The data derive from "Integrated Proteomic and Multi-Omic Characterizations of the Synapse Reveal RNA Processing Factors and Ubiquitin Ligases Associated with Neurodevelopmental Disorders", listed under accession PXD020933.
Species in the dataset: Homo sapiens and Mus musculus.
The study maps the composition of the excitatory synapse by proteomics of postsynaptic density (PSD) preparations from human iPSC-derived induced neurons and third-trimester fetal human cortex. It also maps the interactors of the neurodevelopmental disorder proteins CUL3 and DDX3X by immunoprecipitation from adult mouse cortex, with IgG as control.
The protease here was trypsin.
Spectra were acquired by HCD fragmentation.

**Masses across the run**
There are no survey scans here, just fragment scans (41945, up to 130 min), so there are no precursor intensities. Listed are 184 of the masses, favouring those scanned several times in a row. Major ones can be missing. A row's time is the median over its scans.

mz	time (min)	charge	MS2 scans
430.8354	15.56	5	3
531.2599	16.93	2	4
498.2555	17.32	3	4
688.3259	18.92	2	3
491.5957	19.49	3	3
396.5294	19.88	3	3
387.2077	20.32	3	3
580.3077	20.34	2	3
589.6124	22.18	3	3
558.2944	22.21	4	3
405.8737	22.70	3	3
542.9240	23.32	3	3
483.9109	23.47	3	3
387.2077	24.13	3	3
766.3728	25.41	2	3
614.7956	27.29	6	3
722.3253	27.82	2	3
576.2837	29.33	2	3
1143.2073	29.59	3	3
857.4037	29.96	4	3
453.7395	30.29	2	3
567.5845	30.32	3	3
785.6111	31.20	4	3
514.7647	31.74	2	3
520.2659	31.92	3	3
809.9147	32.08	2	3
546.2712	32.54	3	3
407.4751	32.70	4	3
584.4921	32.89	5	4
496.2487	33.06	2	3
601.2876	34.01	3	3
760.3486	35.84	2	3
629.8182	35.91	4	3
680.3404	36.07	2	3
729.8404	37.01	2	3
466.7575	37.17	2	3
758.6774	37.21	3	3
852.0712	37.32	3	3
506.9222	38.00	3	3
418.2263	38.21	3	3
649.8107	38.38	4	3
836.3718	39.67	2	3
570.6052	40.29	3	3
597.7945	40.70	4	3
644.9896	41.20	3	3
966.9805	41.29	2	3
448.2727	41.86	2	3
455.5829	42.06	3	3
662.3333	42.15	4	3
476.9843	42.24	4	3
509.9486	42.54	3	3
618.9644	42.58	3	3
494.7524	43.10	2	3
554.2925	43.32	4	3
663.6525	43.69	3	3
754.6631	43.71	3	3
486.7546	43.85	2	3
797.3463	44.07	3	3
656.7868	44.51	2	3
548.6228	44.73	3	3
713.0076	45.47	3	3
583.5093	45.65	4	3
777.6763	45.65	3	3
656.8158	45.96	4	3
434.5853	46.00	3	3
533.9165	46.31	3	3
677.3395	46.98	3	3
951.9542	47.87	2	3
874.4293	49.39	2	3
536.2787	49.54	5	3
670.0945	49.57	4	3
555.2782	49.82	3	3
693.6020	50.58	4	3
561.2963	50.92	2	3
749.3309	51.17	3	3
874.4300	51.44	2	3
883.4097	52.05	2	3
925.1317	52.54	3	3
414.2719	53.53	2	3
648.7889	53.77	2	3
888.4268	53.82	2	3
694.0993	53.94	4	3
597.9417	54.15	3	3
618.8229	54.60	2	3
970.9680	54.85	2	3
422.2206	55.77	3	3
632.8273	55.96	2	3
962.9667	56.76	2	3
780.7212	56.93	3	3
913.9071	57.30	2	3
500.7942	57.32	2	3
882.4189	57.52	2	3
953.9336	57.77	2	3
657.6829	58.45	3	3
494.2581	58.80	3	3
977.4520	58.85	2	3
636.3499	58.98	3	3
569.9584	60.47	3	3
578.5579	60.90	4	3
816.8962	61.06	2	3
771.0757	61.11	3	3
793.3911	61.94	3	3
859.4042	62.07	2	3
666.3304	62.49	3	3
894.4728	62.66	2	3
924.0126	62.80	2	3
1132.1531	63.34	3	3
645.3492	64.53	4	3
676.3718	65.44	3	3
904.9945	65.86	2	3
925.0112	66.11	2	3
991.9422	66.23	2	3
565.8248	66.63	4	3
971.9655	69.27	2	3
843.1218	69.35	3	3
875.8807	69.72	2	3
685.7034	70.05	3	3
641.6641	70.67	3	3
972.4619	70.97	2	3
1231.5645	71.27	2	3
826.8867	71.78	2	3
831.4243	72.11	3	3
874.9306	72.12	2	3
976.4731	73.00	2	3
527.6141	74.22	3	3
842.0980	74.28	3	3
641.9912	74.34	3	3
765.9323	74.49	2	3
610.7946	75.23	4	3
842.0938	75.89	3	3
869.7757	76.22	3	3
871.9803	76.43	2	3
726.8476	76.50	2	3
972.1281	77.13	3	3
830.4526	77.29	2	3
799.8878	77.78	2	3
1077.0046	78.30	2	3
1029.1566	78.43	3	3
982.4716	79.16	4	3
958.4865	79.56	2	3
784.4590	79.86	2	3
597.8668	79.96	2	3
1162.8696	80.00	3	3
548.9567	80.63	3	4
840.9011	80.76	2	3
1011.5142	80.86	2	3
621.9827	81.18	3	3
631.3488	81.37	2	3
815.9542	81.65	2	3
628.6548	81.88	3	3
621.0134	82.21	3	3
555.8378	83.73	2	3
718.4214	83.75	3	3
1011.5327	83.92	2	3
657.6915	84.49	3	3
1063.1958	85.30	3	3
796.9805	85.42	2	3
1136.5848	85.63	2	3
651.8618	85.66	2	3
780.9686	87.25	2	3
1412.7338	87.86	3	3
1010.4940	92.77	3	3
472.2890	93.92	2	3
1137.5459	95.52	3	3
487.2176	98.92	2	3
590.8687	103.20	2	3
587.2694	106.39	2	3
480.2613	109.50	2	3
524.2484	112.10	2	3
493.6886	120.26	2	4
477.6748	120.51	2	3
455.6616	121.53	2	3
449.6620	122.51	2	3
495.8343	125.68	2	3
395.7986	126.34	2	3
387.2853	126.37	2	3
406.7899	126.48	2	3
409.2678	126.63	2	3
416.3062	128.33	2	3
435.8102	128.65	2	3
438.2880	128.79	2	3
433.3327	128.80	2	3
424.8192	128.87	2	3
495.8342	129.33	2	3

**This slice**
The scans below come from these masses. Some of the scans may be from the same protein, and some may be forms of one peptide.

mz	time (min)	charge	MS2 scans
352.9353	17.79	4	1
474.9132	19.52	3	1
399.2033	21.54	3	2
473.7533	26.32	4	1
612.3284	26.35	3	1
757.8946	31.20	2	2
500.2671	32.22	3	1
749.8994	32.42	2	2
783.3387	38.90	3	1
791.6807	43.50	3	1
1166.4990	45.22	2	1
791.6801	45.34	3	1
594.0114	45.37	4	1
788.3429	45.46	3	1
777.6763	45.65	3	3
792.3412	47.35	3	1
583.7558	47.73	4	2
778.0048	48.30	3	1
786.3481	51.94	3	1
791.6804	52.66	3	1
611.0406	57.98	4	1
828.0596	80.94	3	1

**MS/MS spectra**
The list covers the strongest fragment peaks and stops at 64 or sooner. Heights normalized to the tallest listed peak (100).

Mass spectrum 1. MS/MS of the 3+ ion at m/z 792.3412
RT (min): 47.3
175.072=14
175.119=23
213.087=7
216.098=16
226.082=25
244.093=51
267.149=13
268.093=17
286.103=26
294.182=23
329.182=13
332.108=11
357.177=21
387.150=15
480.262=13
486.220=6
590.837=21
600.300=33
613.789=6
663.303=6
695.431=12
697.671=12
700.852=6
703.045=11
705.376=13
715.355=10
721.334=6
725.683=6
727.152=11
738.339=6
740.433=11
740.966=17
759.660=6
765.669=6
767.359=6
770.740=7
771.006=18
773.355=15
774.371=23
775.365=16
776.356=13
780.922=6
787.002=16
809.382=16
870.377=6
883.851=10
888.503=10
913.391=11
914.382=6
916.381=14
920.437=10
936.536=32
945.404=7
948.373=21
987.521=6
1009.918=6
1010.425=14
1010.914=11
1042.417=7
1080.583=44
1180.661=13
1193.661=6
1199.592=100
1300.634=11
Identified fragments: y2 +FK (294.18) | y3 +W (480.26) | y5 +EE (738.34) | y6 +A (809.38) | y15^2 (945.40) | y16^2 +E (1009.92) | b2 +[Formyl]-SQ (244.09) | b3 +L (357.18) | b4 +E (486.22) | b15^2 (883.85) | b16^2 +E (948.37) | b2-H2O (226.08) | a2 (216.10) | a3 (329.18) | p-CH4SO^3 (771.01) | y16^2 13C (1010.43)
Candidates:
* [Formyl]-SQLESHSDQNM[Oxidation]HQAEEWFK	very low, 35%
Source protein: Neurofilament medium polypeptide (NEFM, P07197), if the peptide is right

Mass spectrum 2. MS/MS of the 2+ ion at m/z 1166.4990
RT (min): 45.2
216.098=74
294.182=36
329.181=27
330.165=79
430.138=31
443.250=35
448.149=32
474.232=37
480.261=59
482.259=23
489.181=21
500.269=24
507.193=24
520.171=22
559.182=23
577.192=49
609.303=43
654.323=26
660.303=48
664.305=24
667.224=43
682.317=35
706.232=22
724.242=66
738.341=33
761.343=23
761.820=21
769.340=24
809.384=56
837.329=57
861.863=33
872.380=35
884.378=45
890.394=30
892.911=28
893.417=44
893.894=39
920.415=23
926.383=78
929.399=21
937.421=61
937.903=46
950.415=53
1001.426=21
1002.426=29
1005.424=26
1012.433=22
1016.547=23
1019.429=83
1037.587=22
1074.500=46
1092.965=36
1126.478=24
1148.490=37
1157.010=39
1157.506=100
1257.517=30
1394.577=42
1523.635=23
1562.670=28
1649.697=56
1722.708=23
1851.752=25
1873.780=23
Identified fragments: y2 +FK (294.18) | y3 +W (480.26) | y4 +E (609.30) | y5 +E (738.34) | y6 +A (809.38) | y8 +HQ (1074.50) | y10^2 +NM (660.30) | y12 +DQ (1562.67) | y13 +S (1649.70) | y14^2 +H (893.89) | y15 +S (1873.78) | b2 +SQ (216.10) | b3 +L (329.18) | b6 +ESH (682.32) | b7 +S (769.34) | b8 +D (884.38) | b9 +Q (1012.43) | b10 +N (1126.48) | b11 +M (1257.52) | b12 +H (1394.58) | b13^2 +Q (761.82) | b15 +AE (1722.71) | b15^2 (861.86) | b16 +E (1851.75) | b16^2 (926.38) | b17^2 +W (1019.43) | b18^2 +F (1092.97) | y7-NH3 (920.42) | b6-H2O (664.31) | a6 (654.32) | p-H2O^2 (1157.01) | p-NH3^2 (1157.51) | internal LES (330.17)
Candidates:
* SQLESHSDQNMHQAEEWFK picked at isotope +1	high, 90%
Source protein: Neurofilament medium polypeptide (NEFM, P07197)

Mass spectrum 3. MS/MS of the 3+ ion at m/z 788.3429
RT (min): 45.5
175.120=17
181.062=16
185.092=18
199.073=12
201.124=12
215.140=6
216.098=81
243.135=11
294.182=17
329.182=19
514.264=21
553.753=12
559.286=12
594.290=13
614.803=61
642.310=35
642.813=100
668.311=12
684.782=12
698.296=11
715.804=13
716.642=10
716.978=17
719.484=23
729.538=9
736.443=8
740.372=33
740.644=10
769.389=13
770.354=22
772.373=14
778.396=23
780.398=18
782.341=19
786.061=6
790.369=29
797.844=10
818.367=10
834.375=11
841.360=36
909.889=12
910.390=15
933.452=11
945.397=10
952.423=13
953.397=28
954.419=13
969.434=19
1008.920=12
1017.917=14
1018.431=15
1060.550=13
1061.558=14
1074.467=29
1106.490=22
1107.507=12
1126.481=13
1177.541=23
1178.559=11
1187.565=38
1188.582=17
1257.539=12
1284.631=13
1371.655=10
Identified fragments: y2 +FK (294.18) | y6 (841.36) | y7 +Q (969.43) | y8 +H (1106.49) | y8^2 (553.75) | y12^2 (797.84) | y14^2 +HS (909.89) | y15^2 +S (953.40) | y16^2 +E (1017.92) | y17^2 +L (1074.47) | y17^3 (716.64) | b2 +SQ (216.10) | b3 +L (329.18) | b10 (1126.48) | b11 +M (1257.54) | y7-NH3 (952.42) | y16-H2O^2 (1008.92) | b2-NH3 (199.07) | p-H2O^3 (782.34) | y17^3 13C (716.98) | y14^2 13C (910.39)
Candidates:
* SQLESHSDQNMHQAEEW[Dioxidation]FK	high, 85%
Source protein: Neurofilament medium polypeptide (NEFM, P07197)

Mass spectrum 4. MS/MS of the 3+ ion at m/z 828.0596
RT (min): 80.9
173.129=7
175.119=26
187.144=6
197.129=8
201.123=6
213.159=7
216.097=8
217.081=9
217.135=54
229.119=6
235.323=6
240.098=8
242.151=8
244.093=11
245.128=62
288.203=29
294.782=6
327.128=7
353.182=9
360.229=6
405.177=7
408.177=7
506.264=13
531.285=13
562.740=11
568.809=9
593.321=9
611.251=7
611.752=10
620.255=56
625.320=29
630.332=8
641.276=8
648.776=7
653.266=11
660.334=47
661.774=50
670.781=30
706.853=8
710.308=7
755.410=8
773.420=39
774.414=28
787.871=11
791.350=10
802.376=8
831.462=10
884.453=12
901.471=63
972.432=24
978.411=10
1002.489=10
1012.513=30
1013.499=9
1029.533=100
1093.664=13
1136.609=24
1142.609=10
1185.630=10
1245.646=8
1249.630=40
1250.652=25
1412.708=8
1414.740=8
Identified fragments: y1 +R (175.12) | y2 +L (288.20) | y4 +NE (531.29) | y5 +E (660.33) | y6 +L (773.42) | y7 +Q (901.47) | y8 +Q (1029.53) | y9 +I (1142.61) | b9^2 (562.74) | b10^2 +D (620.26) | b11^2 +T (670.78) | b13^2 +IQ (791.35) | y6-H2O (755.41) | y7-NH3 (884.45) | y8-NH3 (1012.51) | y8-H2O^2 (506.26) | b5-H2O (641.28) | b7-H2O^2 (408.18) | b8-H2O (978.41) | b10-H2O^2 (611.25) | b10-NH3^2 (611.75) | b11-H2O^2 (661.77) | internal LS-CO (173.13) | internal LS (201.12) | internal QD-CO (216.10) | internal DT (217.08) | internal DL (229.12) | internal IQ (242.15) | internal QD (244.09)
Candidates:
* [Acetyl]-HNHDLSSYQDTIQQLENELR	very low, 35%
Source protein: Neurofilament medium polypeptide (NEFM, P07197), if the peptide is right

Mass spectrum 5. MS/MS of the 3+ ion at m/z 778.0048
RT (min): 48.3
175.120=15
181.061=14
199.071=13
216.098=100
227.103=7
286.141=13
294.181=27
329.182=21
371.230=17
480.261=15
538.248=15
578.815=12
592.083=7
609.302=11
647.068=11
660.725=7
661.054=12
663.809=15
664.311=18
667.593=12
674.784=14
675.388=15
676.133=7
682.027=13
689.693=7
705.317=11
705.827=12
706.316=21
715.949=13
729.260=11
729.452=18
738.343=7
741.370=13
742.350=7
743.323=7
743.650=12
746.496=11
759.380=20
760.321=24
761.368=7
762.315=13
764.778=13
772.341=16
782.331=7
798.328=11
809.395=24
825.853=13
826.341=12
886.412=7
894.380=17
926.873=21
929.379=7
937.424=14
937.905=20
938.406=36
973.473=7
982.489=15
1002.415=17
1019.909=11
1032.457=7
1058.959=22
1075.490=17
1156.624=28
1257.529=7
Compared with scan 3, the neutral mass is about 31.01 Da lighter. Recurring here: scan 3's b2, b3, b11 and y2. Shifted by that mass, divided by the ion's charge: that scan's y8 to 1075.49, y8^2 to 538.25, y12^2 to 782.33, y14^2 to 894.38, y15^2 to 937.91.
Identified fragments: y2 +FK (294.18) | y3 +W (480.26) | y4 +E (609.30) | y5 +E (738.34) | y6 +A (809.40) | y8 +HQ[Deamidated] (1075.49) | y8^2 (538.25) | y12^2 (782.33) | y13^2 +S (825.85) | y14^2 +H (894.38) | y15^2 +S (937.91) | y16^2 +E (1002.42) | y17^2 +L (1058.96) | b2 +SQ (216.10) | b3 +L (329.18) | b11 (1257.53) | b13^2 +HQ[Deamidated] (762.32) | b16^2 +AEE (926.87) | b17^2 +W (1019.91) | y15-NH3^2 (929.38) | b2-NH3 (199.07) | b6-H2O (664.31) | p-NH3^3 (772.34) | y15^2 13C (938.41)
Candidates:
* SQLESHSDQNMHQ[Deamidated]AEEWFK	high, 95%
Source protein: Neurofilament medium polypeptide (NEFM, P07197)

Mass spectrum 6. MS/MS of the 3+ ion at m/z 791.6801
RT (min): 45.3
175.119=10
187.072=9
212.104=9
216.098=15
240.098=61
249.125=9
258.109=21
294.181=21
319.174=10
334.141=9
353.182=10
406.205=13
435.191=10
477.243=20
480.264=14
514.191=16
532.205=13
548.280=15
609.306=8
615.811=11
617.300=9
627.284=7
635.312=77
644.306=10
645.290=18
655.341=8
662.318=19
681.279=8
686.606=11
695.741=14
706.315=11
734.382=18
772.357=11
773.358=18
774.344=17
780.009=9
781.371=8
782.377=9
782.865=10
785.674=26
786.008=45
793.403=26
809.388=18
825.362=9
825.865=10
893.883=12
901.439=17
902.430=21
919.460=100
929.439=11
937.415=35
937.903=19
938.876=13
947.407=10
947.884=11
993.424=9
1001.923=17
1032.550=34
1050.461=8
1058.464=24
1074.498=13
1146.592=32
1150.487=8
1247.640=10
Against scan 5, the neutral mass is about 41.03 Da heavier. Shared peaks include scan 5's y2, y3, y4 and y6.
Identified fragments: y2 +FK (294.18) | y3 +W (480.26) | y4 +E (609.31) | y6 +AE (809.39) | y8 +HQ (1074.50) | y13^2 (825.36) | y14^2 +H (893.88) | y15^2 +S (937.42) | y16^2 +E (1001.92) | y17^2 +L (1058.46) | b2 +[Acetyl]-SQ (258.11) | y16-NH3^2 (993.42) | b2-H2O (240.10) | b3-H2O (353.18) | b6-H2O (706.32) | b10-H2O (1150.49) | b16-NH3^2 (938.88) | p-H2O^3 (785.67) | p-NH3^3 (786.01) | y13^2 13C (825.87)
Candidates:
* [Acetyl]-SQLESHSDQNMHQAEEWFK	high, 85%
Source protein: Neurofilament medium polypeptide (NEFM, P07197)

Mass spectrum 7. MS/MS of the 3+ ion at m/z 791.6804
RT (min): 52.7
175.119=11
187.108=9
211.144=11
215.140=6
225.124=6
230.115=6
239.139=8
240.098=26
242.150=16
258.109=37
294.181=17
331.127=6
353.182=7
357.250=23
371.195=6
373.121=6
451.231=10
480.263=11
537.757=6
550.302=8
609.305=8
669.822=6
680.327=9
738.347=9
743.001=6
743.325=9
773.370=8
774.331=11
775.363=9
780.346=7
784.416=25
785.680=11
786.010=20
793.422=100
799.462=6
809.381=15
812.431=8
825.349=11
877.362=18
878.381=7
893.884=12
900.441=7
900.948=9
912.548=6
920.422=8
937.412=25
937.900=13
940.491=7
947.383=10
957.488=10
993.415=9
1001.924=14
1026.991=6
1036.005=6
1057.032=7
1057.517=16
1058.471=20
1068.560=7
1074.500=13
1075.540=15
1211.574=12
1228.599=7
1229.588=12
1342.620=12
Same precursor as scan 6, but 7 min later. Recurring here: that scan's y4, y6, y8, y13^2, y14^2, y15^2, y16^2 and y17^2.
Identified fragments: y2 +FK (294.18) | y3 +W (480.26) | y4 +E (609.31) | y5 +E (738.35) | y6 +A (809.38) | y8 +HQ (1074.50) | y8^2 (537.76) | y13^2 (825.35) | y14^2 +H (893.88) | y15^2 +S (937.41) | y16^2 +E (1001.92) | y17^2 +L (1058.47) | b2 +[Acetyl]-SQ (258.11) | b3 +L (371.20) | b16^2 (947.38) | y7-NH3 (920.42) | y16-NH3^2 (993.42) | b2-H2O (240.10) | b3-H2O (353.18) | a2 (230.12) | p-H2O^3 (785.68) | p-NH3^3 (786.01) | internal SDQ (331.13)
Candidates:
* [Acetyl]-SQLESHSDQNMHQAEEWFK	high, 85%
Source protein: Neurofilament medium polypeptide (NEFM, P07197)

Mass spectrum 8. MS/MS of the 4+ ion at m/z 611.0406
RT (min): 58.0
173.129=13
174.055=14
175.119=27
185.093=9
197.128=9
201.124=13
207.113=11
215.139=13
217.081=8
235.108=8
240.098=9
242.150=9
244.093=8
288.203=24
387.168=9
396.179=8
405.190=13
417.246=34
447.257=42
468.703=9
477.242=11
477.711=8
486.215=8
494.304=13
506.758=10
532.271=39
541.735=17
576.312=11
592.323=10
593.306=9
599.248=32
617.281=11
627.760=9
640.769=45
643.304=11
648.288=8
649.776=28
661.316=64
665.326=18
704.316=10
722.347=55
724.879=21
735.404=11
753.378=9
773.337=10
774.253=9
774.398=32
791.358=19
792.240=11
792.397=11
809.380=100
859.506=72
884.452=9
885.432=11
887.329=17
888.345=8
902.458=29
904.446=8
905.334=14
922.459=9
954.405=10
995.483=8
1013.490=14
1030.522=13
Identified fragments: y1 +R (175.12) | y2 +L (288.20) | y3 +E (417.25) | y4 +N[Deamidated] (532.27) | y5 +E (661.32) | y6 +L (774.40) | y7 +Q (902.46) | y8 +Q (1030.52) | b5 (617.28) | b6 +S (704.32) | b7 +S (791.36) | b7^2 (396.18) | b8 +Y (954.41) | b8^2 (477.71) | b9^2 +Q (541.74) | b10^2 +D (599.25) | b11^2 +T (649.78) | y5-H2O (643.30) | y7-H2O (884.45) | y7-NH3 (885.43) | y8-NH3 (1013.49) | y8-H2O^2 (506.76) | b7-H2O (773.34) | b7-H2O^2 (387.17) | b8-H2O^2 (468.70) | b11-H2O^2 (640.77) | internal LS-CO (173.13) | internal TI-H2O (197.13) | internal LS (201.12) | internal TI (215.14) | internal DT (217.08) | internal IQ (242.15) | internal QD (244.09)
Candidates:
* HNHDLSSYQDTIQQLEN[Deamidated]ELR	very high, 99%
Source protein: Neurofilament medium polypeptide (NEFM, P07197)

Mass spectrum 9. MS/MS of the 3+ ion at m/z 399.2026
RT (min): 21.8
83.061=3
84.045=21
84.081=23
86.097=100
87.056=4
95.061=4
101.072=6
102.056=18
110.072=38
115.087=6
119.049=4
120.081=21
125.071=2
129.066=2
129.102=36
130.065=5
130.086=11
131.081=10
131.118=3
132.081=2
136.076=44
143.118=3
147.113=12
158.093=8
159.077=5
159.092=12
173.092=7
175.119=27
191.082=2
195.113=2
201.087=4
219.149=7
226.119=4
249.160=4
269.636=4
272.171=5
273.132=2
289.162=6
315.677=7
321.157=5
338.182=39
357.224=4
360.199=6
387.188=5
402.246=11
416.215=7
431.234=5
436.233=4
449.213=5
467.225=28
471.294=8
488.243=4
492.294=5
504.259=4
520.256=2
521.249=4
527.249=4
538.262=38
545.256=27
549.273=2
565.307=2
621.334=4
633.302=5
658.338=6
Identified fragments: y1 +R (175.12) | y2 +Y (338.18) | y3 +E (467.23) | y4 +A (538.26) | y4^2 (269.64) | b2 +SA (159.08) | b4 +KE (416.22) | b5 +E (545.26) | b5^2 (273.13) | b6 +I (658.34) | y1-NH3 (158.09) | y2-NH3 (321.16) | y3-H2O (449.21) | y4-H2O (520.26) | b5-H2O (527.25) | a2 (131.08) | internal AE-CO (173.09) | internal AE (201.09) | internal KEE (387.19) | imm(E-H2O) (84.05) | imm(K-NH3) (84.08) | imm(L/I) (86.10) | imm(E) (102.06) | imm(Y) (136.08)
Candidates:
* SAKEEIAEYR	very high, 99%
Source protein: Neurofilament medium polypeptide (NEFM, P07197)

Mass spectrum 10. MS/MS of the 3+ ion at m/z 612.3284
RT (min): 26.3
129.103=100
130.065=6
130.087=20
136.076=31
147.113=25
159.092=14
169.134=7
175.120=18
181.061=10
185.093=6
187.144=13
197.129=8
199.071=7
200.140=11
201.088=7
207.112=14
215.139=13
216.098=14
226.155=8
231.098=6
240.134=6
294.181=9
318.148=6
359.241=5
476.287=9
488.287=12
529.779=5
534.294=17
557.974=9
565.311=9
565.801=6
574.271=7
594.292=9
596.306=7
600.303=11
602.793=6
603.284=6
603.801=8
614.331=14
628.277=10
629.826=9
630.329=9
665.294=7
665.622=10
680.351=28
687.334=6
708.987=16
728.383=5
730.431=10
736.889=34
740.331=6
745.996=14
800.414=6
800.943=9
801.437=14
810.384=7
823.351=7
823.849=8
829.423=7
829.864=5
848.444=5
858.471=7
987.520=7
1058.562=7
Identified fragments: y1 +R (175.12) | y3 +AI (359.24) | y4 +E (488.29) | y6 +NK (730.43) | y7 +Q (858.47) | y8 +E (987.52) | y9 +A (1058.56) | y9^2 (529.78) | y10^2 +A (565.31) | y11^2 +E (629.83) | y12^2 +T (680.35) | y13^2 +L (736.89) | y14^2 +K (800.94) | y14^3 (534.29) | y15^3 +A (557.97) | b4 (476.29) | b8 (848.44) | y13-NH3^2 (728.38) | a2 (207.11) | imm(Y) (136.08) | y11^2 13C (630.33)
Candidates:
* YAKLTEAAEQNKEAIR	very high, 99%
Source protein: Neurofilament medium polypeptide (NEFM, P07197)

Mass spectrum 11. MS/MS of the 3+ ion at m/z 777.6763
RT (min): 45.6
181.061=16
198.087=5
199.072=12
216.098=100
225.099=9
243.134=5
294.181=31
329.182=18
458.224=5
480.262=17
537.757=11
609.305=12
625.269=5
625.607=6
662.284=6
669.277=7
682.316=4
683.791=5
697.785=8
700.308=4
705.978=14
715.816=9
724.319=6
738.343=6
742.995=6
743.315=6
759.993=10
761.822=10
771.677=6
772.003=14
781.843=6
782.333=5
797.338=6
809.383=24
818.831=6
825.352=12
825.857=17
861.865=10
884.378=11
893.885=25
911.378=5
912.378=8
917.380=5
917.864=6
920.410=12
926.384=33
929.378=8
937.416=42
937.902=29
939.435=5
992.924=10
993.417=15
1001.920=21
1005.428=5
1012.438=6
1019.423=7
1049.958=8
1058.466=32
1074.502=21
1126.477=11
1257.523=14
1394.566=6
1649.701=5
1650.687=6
Compared with scan 5, this peptide measures about 0.99 Da lighter. Shared peaks include scan 5's b2, b3, b11, y2, y3, y4, y5 and y6. Moved by the same mass, divided by the ion's charge: scan 5's b13^2 to 761.82, b16^2 to 926.38, b17^2 to 1019.42, y8 to 1074.50, y8^2 to 537.76.
Identified fragments: y2 +FK (294.18) | y3 +W (480.26) | y4 +E (609.31) | y5 +E (738.34) | y6 +A (809.38) | y8 +HQ (1074.50) | y8^2 (537.76) | y11^2 +QNM (724.32) | y12^2 +D (781.84) | y13 +S (1649.70) | y13^2 (825.35) | y14^2 +H (893.89) | y16^2 +ES (1001.92) | y17^2 +L (1058.47) | y17^3 (705.98) | b2 +SQ (216.10) | b3 +L (329.18) | b4 +E (458.22) | b6 +SH (682.32) | b8 +SD (884.38) | b9 +Q (1012.44) | b10 +N (1126.48) | b11 +M (1257.52) | b12 +H (1394.57) | b12^2 (697.79) | b13^2 +Q (761.82) | b14^2 +A (797.34) | b15^2 +E (861.87) | b16^2 +E (926.38) | b17^2 +W (1019.42) | y7-NH3 (920.41) | y11-NH3^2 (715.82) | y16-H2O^2 (992.92) | y16-NH3^2 (993.42) | y17-NH3^2 (1049.96) | b2-H2O (198.09) | b2-NH3 (199.07) | b16-H2O^2 (917.38) | b16-NH3^2 (917.86) | p-H2O^3 (771.68) | p-NH3^3 (772.00) | internal SH (225.10) | internal LE (243.13) | y13^2 13C (825.86)
Candidates:
* SQLESHSDQNMHQAEEWFK	very high, 99%
Source protein: Neurofilament medium polypeptide (NEFM, P07197)

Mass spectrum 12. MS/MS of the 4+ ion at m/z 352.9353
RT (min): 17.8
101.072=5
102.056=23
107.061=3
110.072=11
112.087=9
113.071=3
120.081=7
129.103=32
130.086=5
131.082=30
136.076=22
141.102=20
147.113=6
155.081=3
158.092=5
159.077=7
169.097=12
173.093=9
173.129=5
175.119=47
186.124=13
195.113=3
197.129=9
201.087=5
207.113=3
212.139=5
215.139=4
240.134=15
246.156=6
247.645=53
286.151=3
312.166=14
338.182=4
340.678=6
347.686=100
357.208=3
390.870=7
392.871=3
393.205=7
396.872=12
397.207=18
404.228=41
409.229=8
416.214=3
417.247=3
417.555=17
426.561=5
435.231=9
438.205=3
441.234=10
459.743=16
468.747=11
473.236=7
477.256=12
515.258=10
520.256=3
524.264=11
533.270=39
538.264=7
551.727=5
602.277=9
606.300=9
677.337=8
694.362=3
Identified fragments: y1 +R (175.12) | y3^2 +YR (247.65) | y4^2 +E (312.17) | y5 +A (694.36) | y5^2 (347.69) | y6^2 +I (404.23) | y7^2 +E (468.75) | y8^2 +E (533.27) | y9^3 +K[Carbamidomethyl] (417.56) | y10^3 +A (441.23) | b2 +SA (159.08) | b4 +K[Carbamidomethyl]E (473.24) | b5 +E (602.28) | y1-NH3 (158.09) | y3-NH3 (477.26) | y4-NH3 (606.30) | y5-NH3 (677.34) | y7-H2O^2 (459.74) | y8-H2O^2 (524.26) | a2 (131.08) | internal AE-CO (173.09) | internal AE (201.09) | imm(E) (102.06) | imm(R-NH3) (112.09) | imm(Y) (136.08)
Candidates:
* SAK[Carbamidomethyl]EEIAEYRR	moderate, 65%
* [Carbamidomethyl]-SAKEEIAEYRR	very low, 20%
Localization is not certain.
Source protein: Neurofilament medium polypeptide (NEFM, P07197)

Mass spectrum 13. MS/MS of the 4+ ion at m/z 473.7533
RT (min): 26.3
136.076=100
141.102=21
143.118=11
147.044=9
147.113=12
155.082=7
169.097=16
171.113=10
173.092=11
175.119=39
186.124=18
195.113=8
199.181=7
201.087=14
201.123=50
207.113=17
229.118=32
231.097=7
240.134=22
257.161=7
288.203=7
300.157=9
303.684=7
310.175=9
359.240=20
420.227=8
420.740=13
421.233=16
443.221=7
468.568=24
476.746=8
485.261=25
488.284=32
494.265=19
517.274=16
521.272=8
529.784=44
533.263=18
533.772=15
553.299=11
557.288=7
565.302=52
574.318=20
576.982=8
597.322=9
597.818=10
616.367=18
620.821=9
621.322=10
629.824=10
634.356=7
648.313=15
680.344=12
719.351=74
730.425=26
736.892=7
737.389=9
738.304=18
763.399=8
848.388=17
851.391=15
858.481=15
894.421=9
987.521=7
Identified fragments: no ion series assigned
Candidates: not identified

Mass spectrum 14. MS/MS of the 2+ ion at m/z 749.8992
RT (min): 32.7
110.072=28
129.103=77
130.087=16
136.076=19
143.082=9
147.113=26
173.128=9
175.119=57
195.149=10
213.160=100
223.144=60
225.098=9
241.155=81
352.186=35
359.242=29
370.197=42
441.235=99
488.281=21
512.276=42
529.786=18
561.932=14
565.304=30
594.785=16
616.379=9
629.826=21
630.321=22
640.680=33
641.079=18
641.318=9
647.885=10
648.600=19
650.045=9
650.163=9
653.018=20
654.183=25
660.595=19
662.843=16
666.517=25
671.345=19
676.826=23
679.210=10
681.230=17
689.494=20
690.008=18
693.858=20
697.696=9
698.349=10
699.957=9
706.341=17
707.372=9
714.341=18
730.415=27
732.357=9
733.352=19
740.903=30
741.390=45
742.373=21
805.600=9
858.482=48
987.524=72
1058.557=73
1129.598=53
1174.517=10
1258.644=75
Compared with scan 10, this peptide measures about 336.18 Da lighter. Shared peaks include that scan's y4, y6, y7, y8, y9, y9^2, y10^2 and y11^2. Shifted by that mass: scan 10's b8 to 512.28 (b5 here).
Identified fragments: y1 +R (175.12) | y3 +AI (359.24) | y4 +E (488.28) | y5 +K (616.38) | y6 +N (730.42) | y7 +Q (858.48) | y8 +E (987.52) | y9 +A (1058.56) | y9^2 (529.79) | y10 +A (1129.60) | y10^2 (565.30) | y11 +E (1258.64) | y11^2 (629.83) | b2 +[Delta:H(2)C(2)]-LT (241.16) | b3 +E (370.20) | b4 +A (441.24) | b5 +A (512.28) | b6 +E (641.32) | b12^2 (662.84) | y12-H2O^2 (671.35) | b2-H2O (223.14) | b3-H2O (352.19) | a2 (213.16) | p-NH3^2 (741.39) | internal AA (143.08) | y11^2 13C (630.32)
Candidates:
* [Delta:H(2)C(2)]-LTEAAEQNKEAIR	high, 90%
Source protein: Neurofilament medium polypeptide (NEFM, P07197)

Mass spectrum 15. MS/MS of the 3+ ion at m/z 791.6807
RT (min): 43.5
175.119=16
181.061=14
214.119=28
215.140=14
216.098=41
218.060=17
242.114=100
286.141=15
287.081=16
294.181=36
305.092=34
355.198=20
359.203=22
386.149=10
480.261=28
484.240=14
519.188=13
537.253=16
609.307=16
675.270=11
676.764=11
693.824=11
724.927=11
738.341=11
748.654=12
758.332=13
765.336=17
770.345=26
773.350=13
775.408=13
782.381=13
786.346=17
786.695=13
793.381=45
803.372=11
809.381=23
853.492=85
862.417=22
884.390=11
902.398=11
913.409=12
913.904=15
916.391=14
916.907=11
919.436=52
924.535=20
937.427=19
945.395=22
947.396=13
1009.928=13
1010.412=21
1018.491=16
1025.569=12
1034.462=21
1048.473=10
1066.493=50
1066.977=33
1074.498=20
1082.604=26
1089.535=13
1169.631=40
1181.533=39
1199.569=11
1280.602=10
Compared with scan 11, this peptide measures about 42.01 Da heavier. The peaks in common include that scan's y2, y3, y4, y5, y6 and y8. Shifted by that mass, divided by the ion's charge: that scan's b16^2 to 947.40.
Identified fragments: y2 +FK (294.18) | y3 +W (480.26) | y4 +E (609.31) | y5 +E (738.34) | y6 +A (809.38) | y8 +HQ (1074.50) | y15^2 (945.40) | y16^2 +E (1009.93) | b2 +[Delta:H(2)C(2)]-SQ (242.11) | b3 +L (355.20) | b4 +E (484.24) | b16^2 (947.40) | y7-H2O (919.44) | a2 (214.12) | p-CH4SO^3 (770.35)
Candidates:
* [Delta:H(2)C(2)]-SQLESHSDQNM[Oxidation]HQAEEWFK	high, 85%
Source protein: Neurofilament medium polypeptide (NEFM, P07197)

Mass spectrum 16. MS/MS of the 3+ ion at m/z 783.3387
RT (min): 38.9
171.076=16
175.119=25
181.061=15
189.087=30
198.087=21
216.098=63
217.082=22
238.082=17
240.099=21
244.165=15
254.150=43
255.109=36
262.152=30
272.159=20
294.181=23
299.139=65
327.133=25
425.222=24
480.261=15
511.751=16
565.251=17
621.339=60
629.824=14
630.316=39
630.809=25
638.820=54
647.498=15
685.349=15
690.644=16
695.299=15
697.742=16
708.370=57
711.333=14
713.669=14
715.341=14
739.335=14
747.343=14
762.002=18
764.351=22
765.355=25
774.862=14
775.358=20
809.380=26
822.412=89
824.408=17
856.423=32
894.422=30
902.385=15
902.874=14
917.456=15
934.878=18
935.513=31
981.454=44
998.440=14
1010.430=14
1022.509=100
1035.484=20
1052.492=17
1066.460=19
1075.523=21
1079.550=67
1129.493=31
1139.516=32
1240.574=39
Identified fragments: no ion series assigned
Candidates: no confident match

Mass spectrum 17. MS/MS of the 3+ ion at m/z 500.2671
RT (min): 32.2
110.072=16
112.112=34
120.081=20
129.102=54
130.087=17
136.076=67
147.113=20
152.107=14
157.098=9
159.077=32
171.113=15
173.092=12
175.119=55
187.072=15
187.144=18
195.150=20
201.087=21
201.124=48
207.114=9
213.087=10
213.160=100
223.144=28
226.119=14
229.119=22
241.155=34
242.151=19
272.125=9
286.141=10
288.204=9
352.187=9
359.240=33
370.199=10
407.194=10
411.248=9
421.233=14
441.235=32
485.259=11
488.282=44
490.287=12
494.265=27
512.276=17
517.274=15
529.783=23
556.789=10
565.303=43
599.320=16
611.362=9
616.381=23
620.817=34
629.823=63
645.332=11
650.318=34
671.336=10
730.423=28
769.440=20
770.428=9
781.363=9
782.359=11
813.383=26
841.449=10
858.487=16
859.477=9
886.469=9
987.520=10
The same neutral mass as scan 14, in a different charge state and at about the same time. Recurring here: scan 14's y4, y5, y6, y7, y8, y9^2, y10^2 and y11^2.
Identified fragments: y1 +R (175.12) | y2 +I (288.20) | y3 +A (359.24) | y4 +E (488.28) | y5 +K (616.38) | y6 +N (730.42) | y7 +Q (858.49) | y8 +E (987.52) | y8^2 (494.27) | y9^2 +A (529.78) | y10^2 +A (565.30) | y11^2 +E (629.82) | b2 +[Delta:H(2)C(2)]-LT (241.16) | b3 +E (370.20) | b4 +A (441.24) | b5 +A (512.28) | y7-NH3 (841.45) | y7-NH3^2 (421.23) | y8-H2O^2 (485.26) | y10-NH3^2 (556.79) | y11-H2O^2 (620.82) | y12-H2O^2 (671.34) | b2-H2O (223.14) | b3-H2O (352.19) | a1 (112.11) | a2 (213.16) | internal EA-CO (173.09) | internal EA (201.09) | internal EAA (272.13)
Candidates:
* [Delta:H(2)C(2)]-LTEAAEQNKEAIR	high, 85%
Source protein: Neurofilament medium polypeptide (NEFM, P07197)

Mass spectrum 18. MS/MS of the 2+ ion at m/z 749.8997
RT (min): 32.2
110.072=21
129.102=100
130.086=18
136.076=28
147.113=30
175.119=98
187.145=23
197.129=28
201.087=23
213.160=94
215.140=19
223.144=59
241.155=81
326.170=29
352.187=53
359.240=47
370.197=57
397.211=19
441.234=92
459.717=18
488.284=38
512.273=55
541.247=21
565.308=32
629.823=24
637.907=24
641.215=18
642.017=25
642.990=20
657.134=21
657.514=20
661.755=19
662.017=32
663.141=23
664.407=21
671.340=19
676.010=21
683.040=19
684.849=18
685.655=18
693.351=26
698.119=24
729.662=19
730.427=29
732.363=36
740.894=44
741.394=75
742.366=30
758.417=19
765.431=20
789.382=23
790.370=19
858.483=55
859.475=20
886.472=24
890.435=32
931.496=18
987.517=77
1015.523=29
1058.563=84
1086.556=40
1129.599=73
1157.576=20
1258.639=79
The same precursor as scan 14. Shared peaks include scan 14's y6, y7, y8, y9, y10, y10^2, y11 and y11^2.
Identified fragments: y1 +R (175.12) | y3 +AI (359.24) | y4 +E (488.28) | y6 +NK (730.43) | y7 +Q (858.48) | y8 +E (987.52) | y9 +A (1058.56) | y10 +A (1129.60) | y10^2 (565.31) | y11 +E (1258.64) | y11^2 (629.82) | b2 +[Delta:H(2)C(2)]-LT (241.16) | b3 +E (370.20) | b4 +A (441.23) | b5 +A (512.27) | y12-H2O^2 (671.34) | b2-H2O (223.14) | b3-H2O (352.19) | a2 (213.16) | p-H2O^2 (740.89) | p-NH3^2 (741.39) | internal EA (201.09)
Candidates:
* [Delta:H(2)C(2)]-LTEAAEQNKEAIR	high, 85%
Source protein: Neurofilament medium polypeptide (NEFM, P07197)

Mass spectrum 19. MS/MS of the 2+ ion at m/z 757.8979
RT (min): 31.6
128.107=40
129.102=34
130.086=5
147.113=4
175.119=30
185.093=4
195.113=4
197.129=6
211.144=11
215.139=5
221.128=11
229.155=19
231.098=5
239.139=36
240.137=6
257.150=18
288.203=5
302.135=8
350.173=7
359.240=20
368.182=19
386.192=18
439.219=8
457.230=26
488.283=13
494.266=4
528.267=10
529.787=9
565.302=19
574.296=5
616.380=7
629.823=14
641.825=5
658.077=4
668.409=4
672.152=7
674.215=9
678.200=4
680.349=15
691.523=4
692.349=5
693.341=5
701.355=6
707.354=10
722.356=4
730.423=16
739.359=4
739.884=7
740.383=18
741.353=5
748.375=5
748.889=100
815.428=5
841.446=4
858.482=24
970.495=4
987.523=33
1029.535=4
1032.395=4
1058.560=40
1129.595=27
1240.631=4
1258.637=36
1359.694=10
Compared with scan 18, the neutral mass is about 16.00 Da heavier. The peaks in common include that scan's y6, y7, y8, y9, y10, y10^2, y11 and y11^2. Shifted by that mass: that scan's b2 to 257.15, b3 to 386.19, b4 to 457.23, b5 to 528.27.
Identified fragments: y1 +R (175.12) | y2 +I (288.20) | y3 +A (359.24) | y4 +E (488.28) | y5 +K (616.38) | y6 +N (730.42) | y7 +Q (858.48) | y8 +E (987.52) | y8^2 (494.27) | y9 +A (1058.56) | y9^2 (529.79) | y10 +A (1129.60) | y10^2 (565.30) | y11 +E (1258.64) | y11^2 (629.82) | y12 +T (1359.69) | y12^2 (680.35) | b2 +[Acetyl]-LT (257.15) | b3 +E (386.19) | b4 +A (457.23) | b5 +A (528.27) | y7-NH3 (841.45) | y8-NH3 (970.50) | y11-H2O (1240.63) | b2-H2O (239.14) | b3-H2O (368.18) | b4-H2O (439.22) | a1 (128.11) | a2 (229.16) | p-H2O^2 (748.89) | internal TE (231.10) | internal TEA (302.14)
Candidates:
* [Acetyl]-LTEAAEQNKEAIR	moderate, 80%
Source protein: Neurofilament medium polypeptide (NEFM, P07197), if the peptide is right

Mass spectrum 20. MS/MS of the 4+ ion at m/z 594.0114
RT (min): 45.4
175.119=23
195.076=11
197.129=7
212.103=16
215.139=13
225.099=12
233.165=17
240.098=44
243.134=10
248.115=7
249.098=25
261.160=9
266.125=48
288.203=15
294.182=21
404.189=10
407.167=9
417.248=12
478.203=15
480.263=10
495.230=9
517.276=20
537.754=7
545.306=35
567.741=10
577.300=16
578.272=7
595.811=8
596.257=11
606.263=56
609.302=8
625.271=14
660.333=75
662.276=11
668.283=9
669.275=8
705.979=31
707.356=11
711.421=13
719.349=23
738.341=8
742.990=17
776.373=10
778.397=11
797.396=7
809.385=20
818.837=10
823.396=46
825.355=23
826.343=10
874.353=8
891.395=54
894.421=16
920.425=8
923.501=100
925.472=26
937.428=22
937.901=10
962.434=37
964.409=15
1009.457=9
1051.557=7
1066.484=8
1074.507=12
Same neutral mass as scan 6, at another charge and at about the same time. Shared peaks include scan 6's y2, y3, y4, y6, y8 and y13^2.
Identified fragments: y2 +FK (294.18) | y3 +W (480.26) | y4 +E (609.30) | y5 +E (738.34) | y6 +A (809.39) | y7 +Q (937.43) | y8 +H (1074.51) | y8^2 (537.75) | y13^2 (825.36) | y14^3 +H (596.26) | y15^3 +S (625.27) | y16^3 +E (668.28) | y17^3 +L (705.98) | b18^3 (742.99) | y7-NH3 (920.43) | b2-H2O (240.10) | b15-NH3^2 (874.35)
Candidates:
* [Acetyl]-SQLESHSDQNMHQAEEWFK	high, 90%
Source protein: Neurofilament medium polypeptide (NEFM, P07197)

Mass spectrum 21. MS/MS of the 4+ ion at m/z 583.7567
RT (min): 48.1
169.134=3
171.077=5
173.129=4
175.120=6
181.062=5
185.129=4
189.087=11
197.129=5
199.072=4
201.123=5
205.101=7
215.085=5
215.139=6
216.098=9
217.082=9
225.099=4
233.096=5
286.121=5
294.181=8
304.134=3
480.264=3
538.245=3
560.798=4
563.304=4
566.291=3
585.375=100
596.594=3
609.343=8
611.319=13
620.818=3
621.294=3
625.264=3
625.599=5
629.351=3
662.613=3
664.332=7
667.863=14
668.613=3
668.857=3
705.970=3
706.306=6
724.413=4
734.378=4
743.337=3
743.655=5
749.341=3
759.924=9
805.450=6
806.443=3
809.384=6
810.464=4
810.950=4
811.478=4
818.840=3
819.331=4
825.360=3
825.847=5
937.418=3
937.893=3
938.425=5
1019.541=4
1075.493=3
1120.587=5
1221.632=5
The same neutral mass as scan 5, in a different charge state and at about the same time. Shared peaks include scan 5's b2, y2, y3, y6, y8, y8^2, y13^2 and y15^2.
Identified fragments: y2 +FK (294.18) | y3 +W (480.26) | y6 +AEE (809.38) | y7 +Q[Deamidated] (938.43) | y8 +H (1075.49) | y8^2 (538.25) | y13^2 (825.85) | y14^3 +H (596.59) | y15^2 +S (937.89) | y15^3 (625.60) | y16^3 +E (668.61) | y17^3 +L (706.31) | b2 +SQ (216.10) | b2-NH3 (199.07)
Candidates:
* SQLESHSDQNMHQ[Deamidated]AEEWFK	very high, 98%
Source protein: Neurofilament medium polypeptide (NEFM, P07197)

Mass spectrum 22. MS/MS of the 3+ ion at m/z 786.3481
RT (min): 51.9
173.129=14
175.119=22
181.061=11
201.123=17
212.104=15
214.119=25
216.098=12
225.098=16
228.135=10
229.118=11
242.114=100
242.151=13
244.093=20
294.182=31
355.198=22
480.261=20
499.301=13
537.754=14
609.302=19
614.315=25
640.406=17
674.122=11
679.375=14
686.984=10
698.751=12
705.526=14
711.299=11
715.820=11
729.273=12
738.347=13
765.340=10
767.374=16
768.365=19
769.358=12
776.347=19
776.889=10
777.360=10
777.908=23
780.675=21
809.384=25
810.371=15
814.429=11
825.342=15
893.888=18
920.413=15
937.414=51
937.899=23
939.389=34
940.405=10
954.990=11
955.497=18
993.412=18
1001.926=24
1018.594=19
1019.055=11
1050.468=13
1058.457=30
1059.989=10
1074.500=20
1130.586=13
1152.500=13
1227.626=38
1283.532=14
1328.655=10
Against scan 15, the neutral mass is about 16.00 Da lighter. Shared peaks include scan 15's b2, b3, y2, y3, y4, y5, y6 and y8. Shifted by that mass, divided by the ion's charge: scan 15's b16^2 to 939.39, y16^2 to 1001.93.
Identified fragments: y2 +FK (294.18) | y3 +W (480.26) | y4 +E (609.30) | y5 +E (738.35) | y6 +A (809.38) | y8 +HQ (1074.50) | y8^2 (537.75) | y14^2 (893.89) | y16^2 +ES (1001.93) | y17^2 +L (1058.46) | b2 +[Delta:H(2)C(2)]-SQ (242.11) | b3 +L (355.20) | b10 (1152.50) | b11 +M (1283.53) | b16^2 (939.39) | y7-NH3 (920.41) | y11-NH3^2 (715.82) | y16-NH3^2 (993.41) | b7-H2O (777.36) | a2 (214.12) | p-NH3^3 (780.68) | internal DQ-CO (216.10) | internal SH (225.10) | internal QL (242.15) | internal DQ (244.09)
Candidates:
* [Delta:H(2)C(2)]-SQLESHSDQNMHQAEEWFK	moderate, 75%
Source protein: Neurofilament medium polypeptide (NEFM, P07197), if the peptide is right

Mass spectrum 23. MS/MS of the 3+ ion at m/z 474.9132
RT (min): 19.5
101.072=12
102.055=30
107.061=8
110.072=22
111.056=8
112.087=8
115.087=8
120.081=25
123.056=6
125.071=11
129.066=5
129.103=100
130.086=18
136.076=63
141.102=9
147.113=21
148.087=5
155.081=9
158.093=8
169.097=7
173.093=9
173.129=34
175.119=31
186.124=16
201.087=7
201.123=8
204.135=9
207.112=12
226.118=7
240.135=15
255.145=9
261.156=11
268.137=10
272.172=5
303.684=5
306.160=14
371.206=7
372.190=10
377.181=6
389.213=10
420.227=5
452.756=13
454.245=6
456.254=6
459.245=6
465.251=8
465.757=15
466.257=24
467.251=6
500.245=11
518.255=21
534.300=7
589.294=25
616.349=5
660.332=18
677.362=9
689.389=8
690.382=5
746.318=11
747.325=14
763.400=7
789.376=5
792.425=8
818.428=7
Identified fragments: y1 +K (147.11) | y2 +N (261.16) | y3 +Q (389.21) | y4 +E (518.26) | y5 +A (589.29) | y6 +A (660.33) | y7 +E (789.38) | b3 +[Carbamidomethyl]-YAK (420.23) | b6 +LTE (763.40) | y1-H2O (129.10) | y1-NH3 (130.09) | y3-H2O (371.21) | y3-NH3 (372.19) | y4-H2O (500.25) | b5-H2O (616.35) | imm(Q) (101.07) | imm(E) (102.06) | imm(Y) (136.08)
Candidates:
* [Carbamidomethyl]-YAKLTEAAEQNK	low, 40%
* YAK[Carbamidomethyl]LTEAAEQNK	very low, 30%
Localization is not certain.
Source protein: Neurofilament medium polypeptide (NEFM, P07197), if the peptide is right

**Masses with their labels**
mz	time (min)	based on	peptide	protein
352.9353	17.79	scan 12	SAK[Carbamidomethyl]EEIAEYRR (site uncertain)	NEFM
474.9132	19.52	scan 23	[Carbamidomethyl]-YAKLTEAAEQNK (only a guess)	NEFM, if the peptide is right
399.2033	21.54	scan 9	SAKEEIAEYR	NEFM
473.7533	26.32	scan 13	unassigned	-
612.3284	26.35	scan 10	YAKLTEAAEQNKEAIR	NEFM
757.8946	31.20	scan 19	[Acetyl]-LTEAAEQNKEAIR (uncertain)	NEFM, if the peptide is right
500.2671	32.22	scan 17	[Delta:H(2)C(2)]-LTEAAEQNKEAIR	NEFM
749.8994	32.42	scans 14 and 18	[Delta:H(2)C(2)]-LTEAAEQNKEAIR	NEFM
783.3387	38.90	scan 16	unassigned	-
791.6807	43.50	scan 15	[Delta:H(2)C(2)]-SQLESHSDQNM[Oxidation]HQAEEWFK	NEFM
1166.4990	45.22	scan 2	SQLESHSDQNMHQAEEWFK picked at isotope +1	NEFM
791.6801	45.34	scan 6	[Acetyl]-SQLESHSDQNMHQAEEWFK	NEFM
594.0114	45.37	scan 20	[Acetyl]-SQLESHSDQNMHQAEEWFK	NEFM
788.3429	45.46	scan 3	SQLESHSDQNMHQAEEW[Dioxidation]FK	NEFM
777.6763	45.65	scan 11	SQLESHSDQNMHQAEEWFK	NEFM
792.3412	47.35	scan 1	[Formyl]-SQLESHSDQNM[Oxidation]HQAEEWFK (only a guess)	NEFM, if the peptide is right
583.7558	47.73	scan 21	SQLESHSDQNMHQ[Deamidated]AEEWFK	NEFM
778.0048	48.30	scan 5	SQLESHSDQNMHQ[Deamidated]AEEWFK	NEFM
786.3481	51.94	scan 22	[Delta:H(2)C(2)]-SQLESHSDQNMHQAEEWFK (uncertain)	NEFM, if the peptide is right
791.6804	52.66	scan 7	[Acetyl]-SQLESHSDQNMHQAEEWFK	NEFM
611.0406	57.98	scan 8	HNHDLSSYQDTIQQLEN[Deamidated]ELR	NEFM
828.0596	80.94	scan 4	[Acetyl]-HNHDLSSYQDTIQQLENELR (only a guess)	NEFM, if the peptide is right

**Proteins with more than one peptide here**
- Scans 2, 3, 5, 6, 7, 8, 9, 10, 11, 12, 14, 15, 17, 18, 20 and 21: 6 peptides of Neurofilament medium polypeptide (NEFM, P07197). These scans cover residues 275-293, 296-322 and 352-371 of its 916 residues. Scans 1, 4, 19, 22 and 23 may belong here too.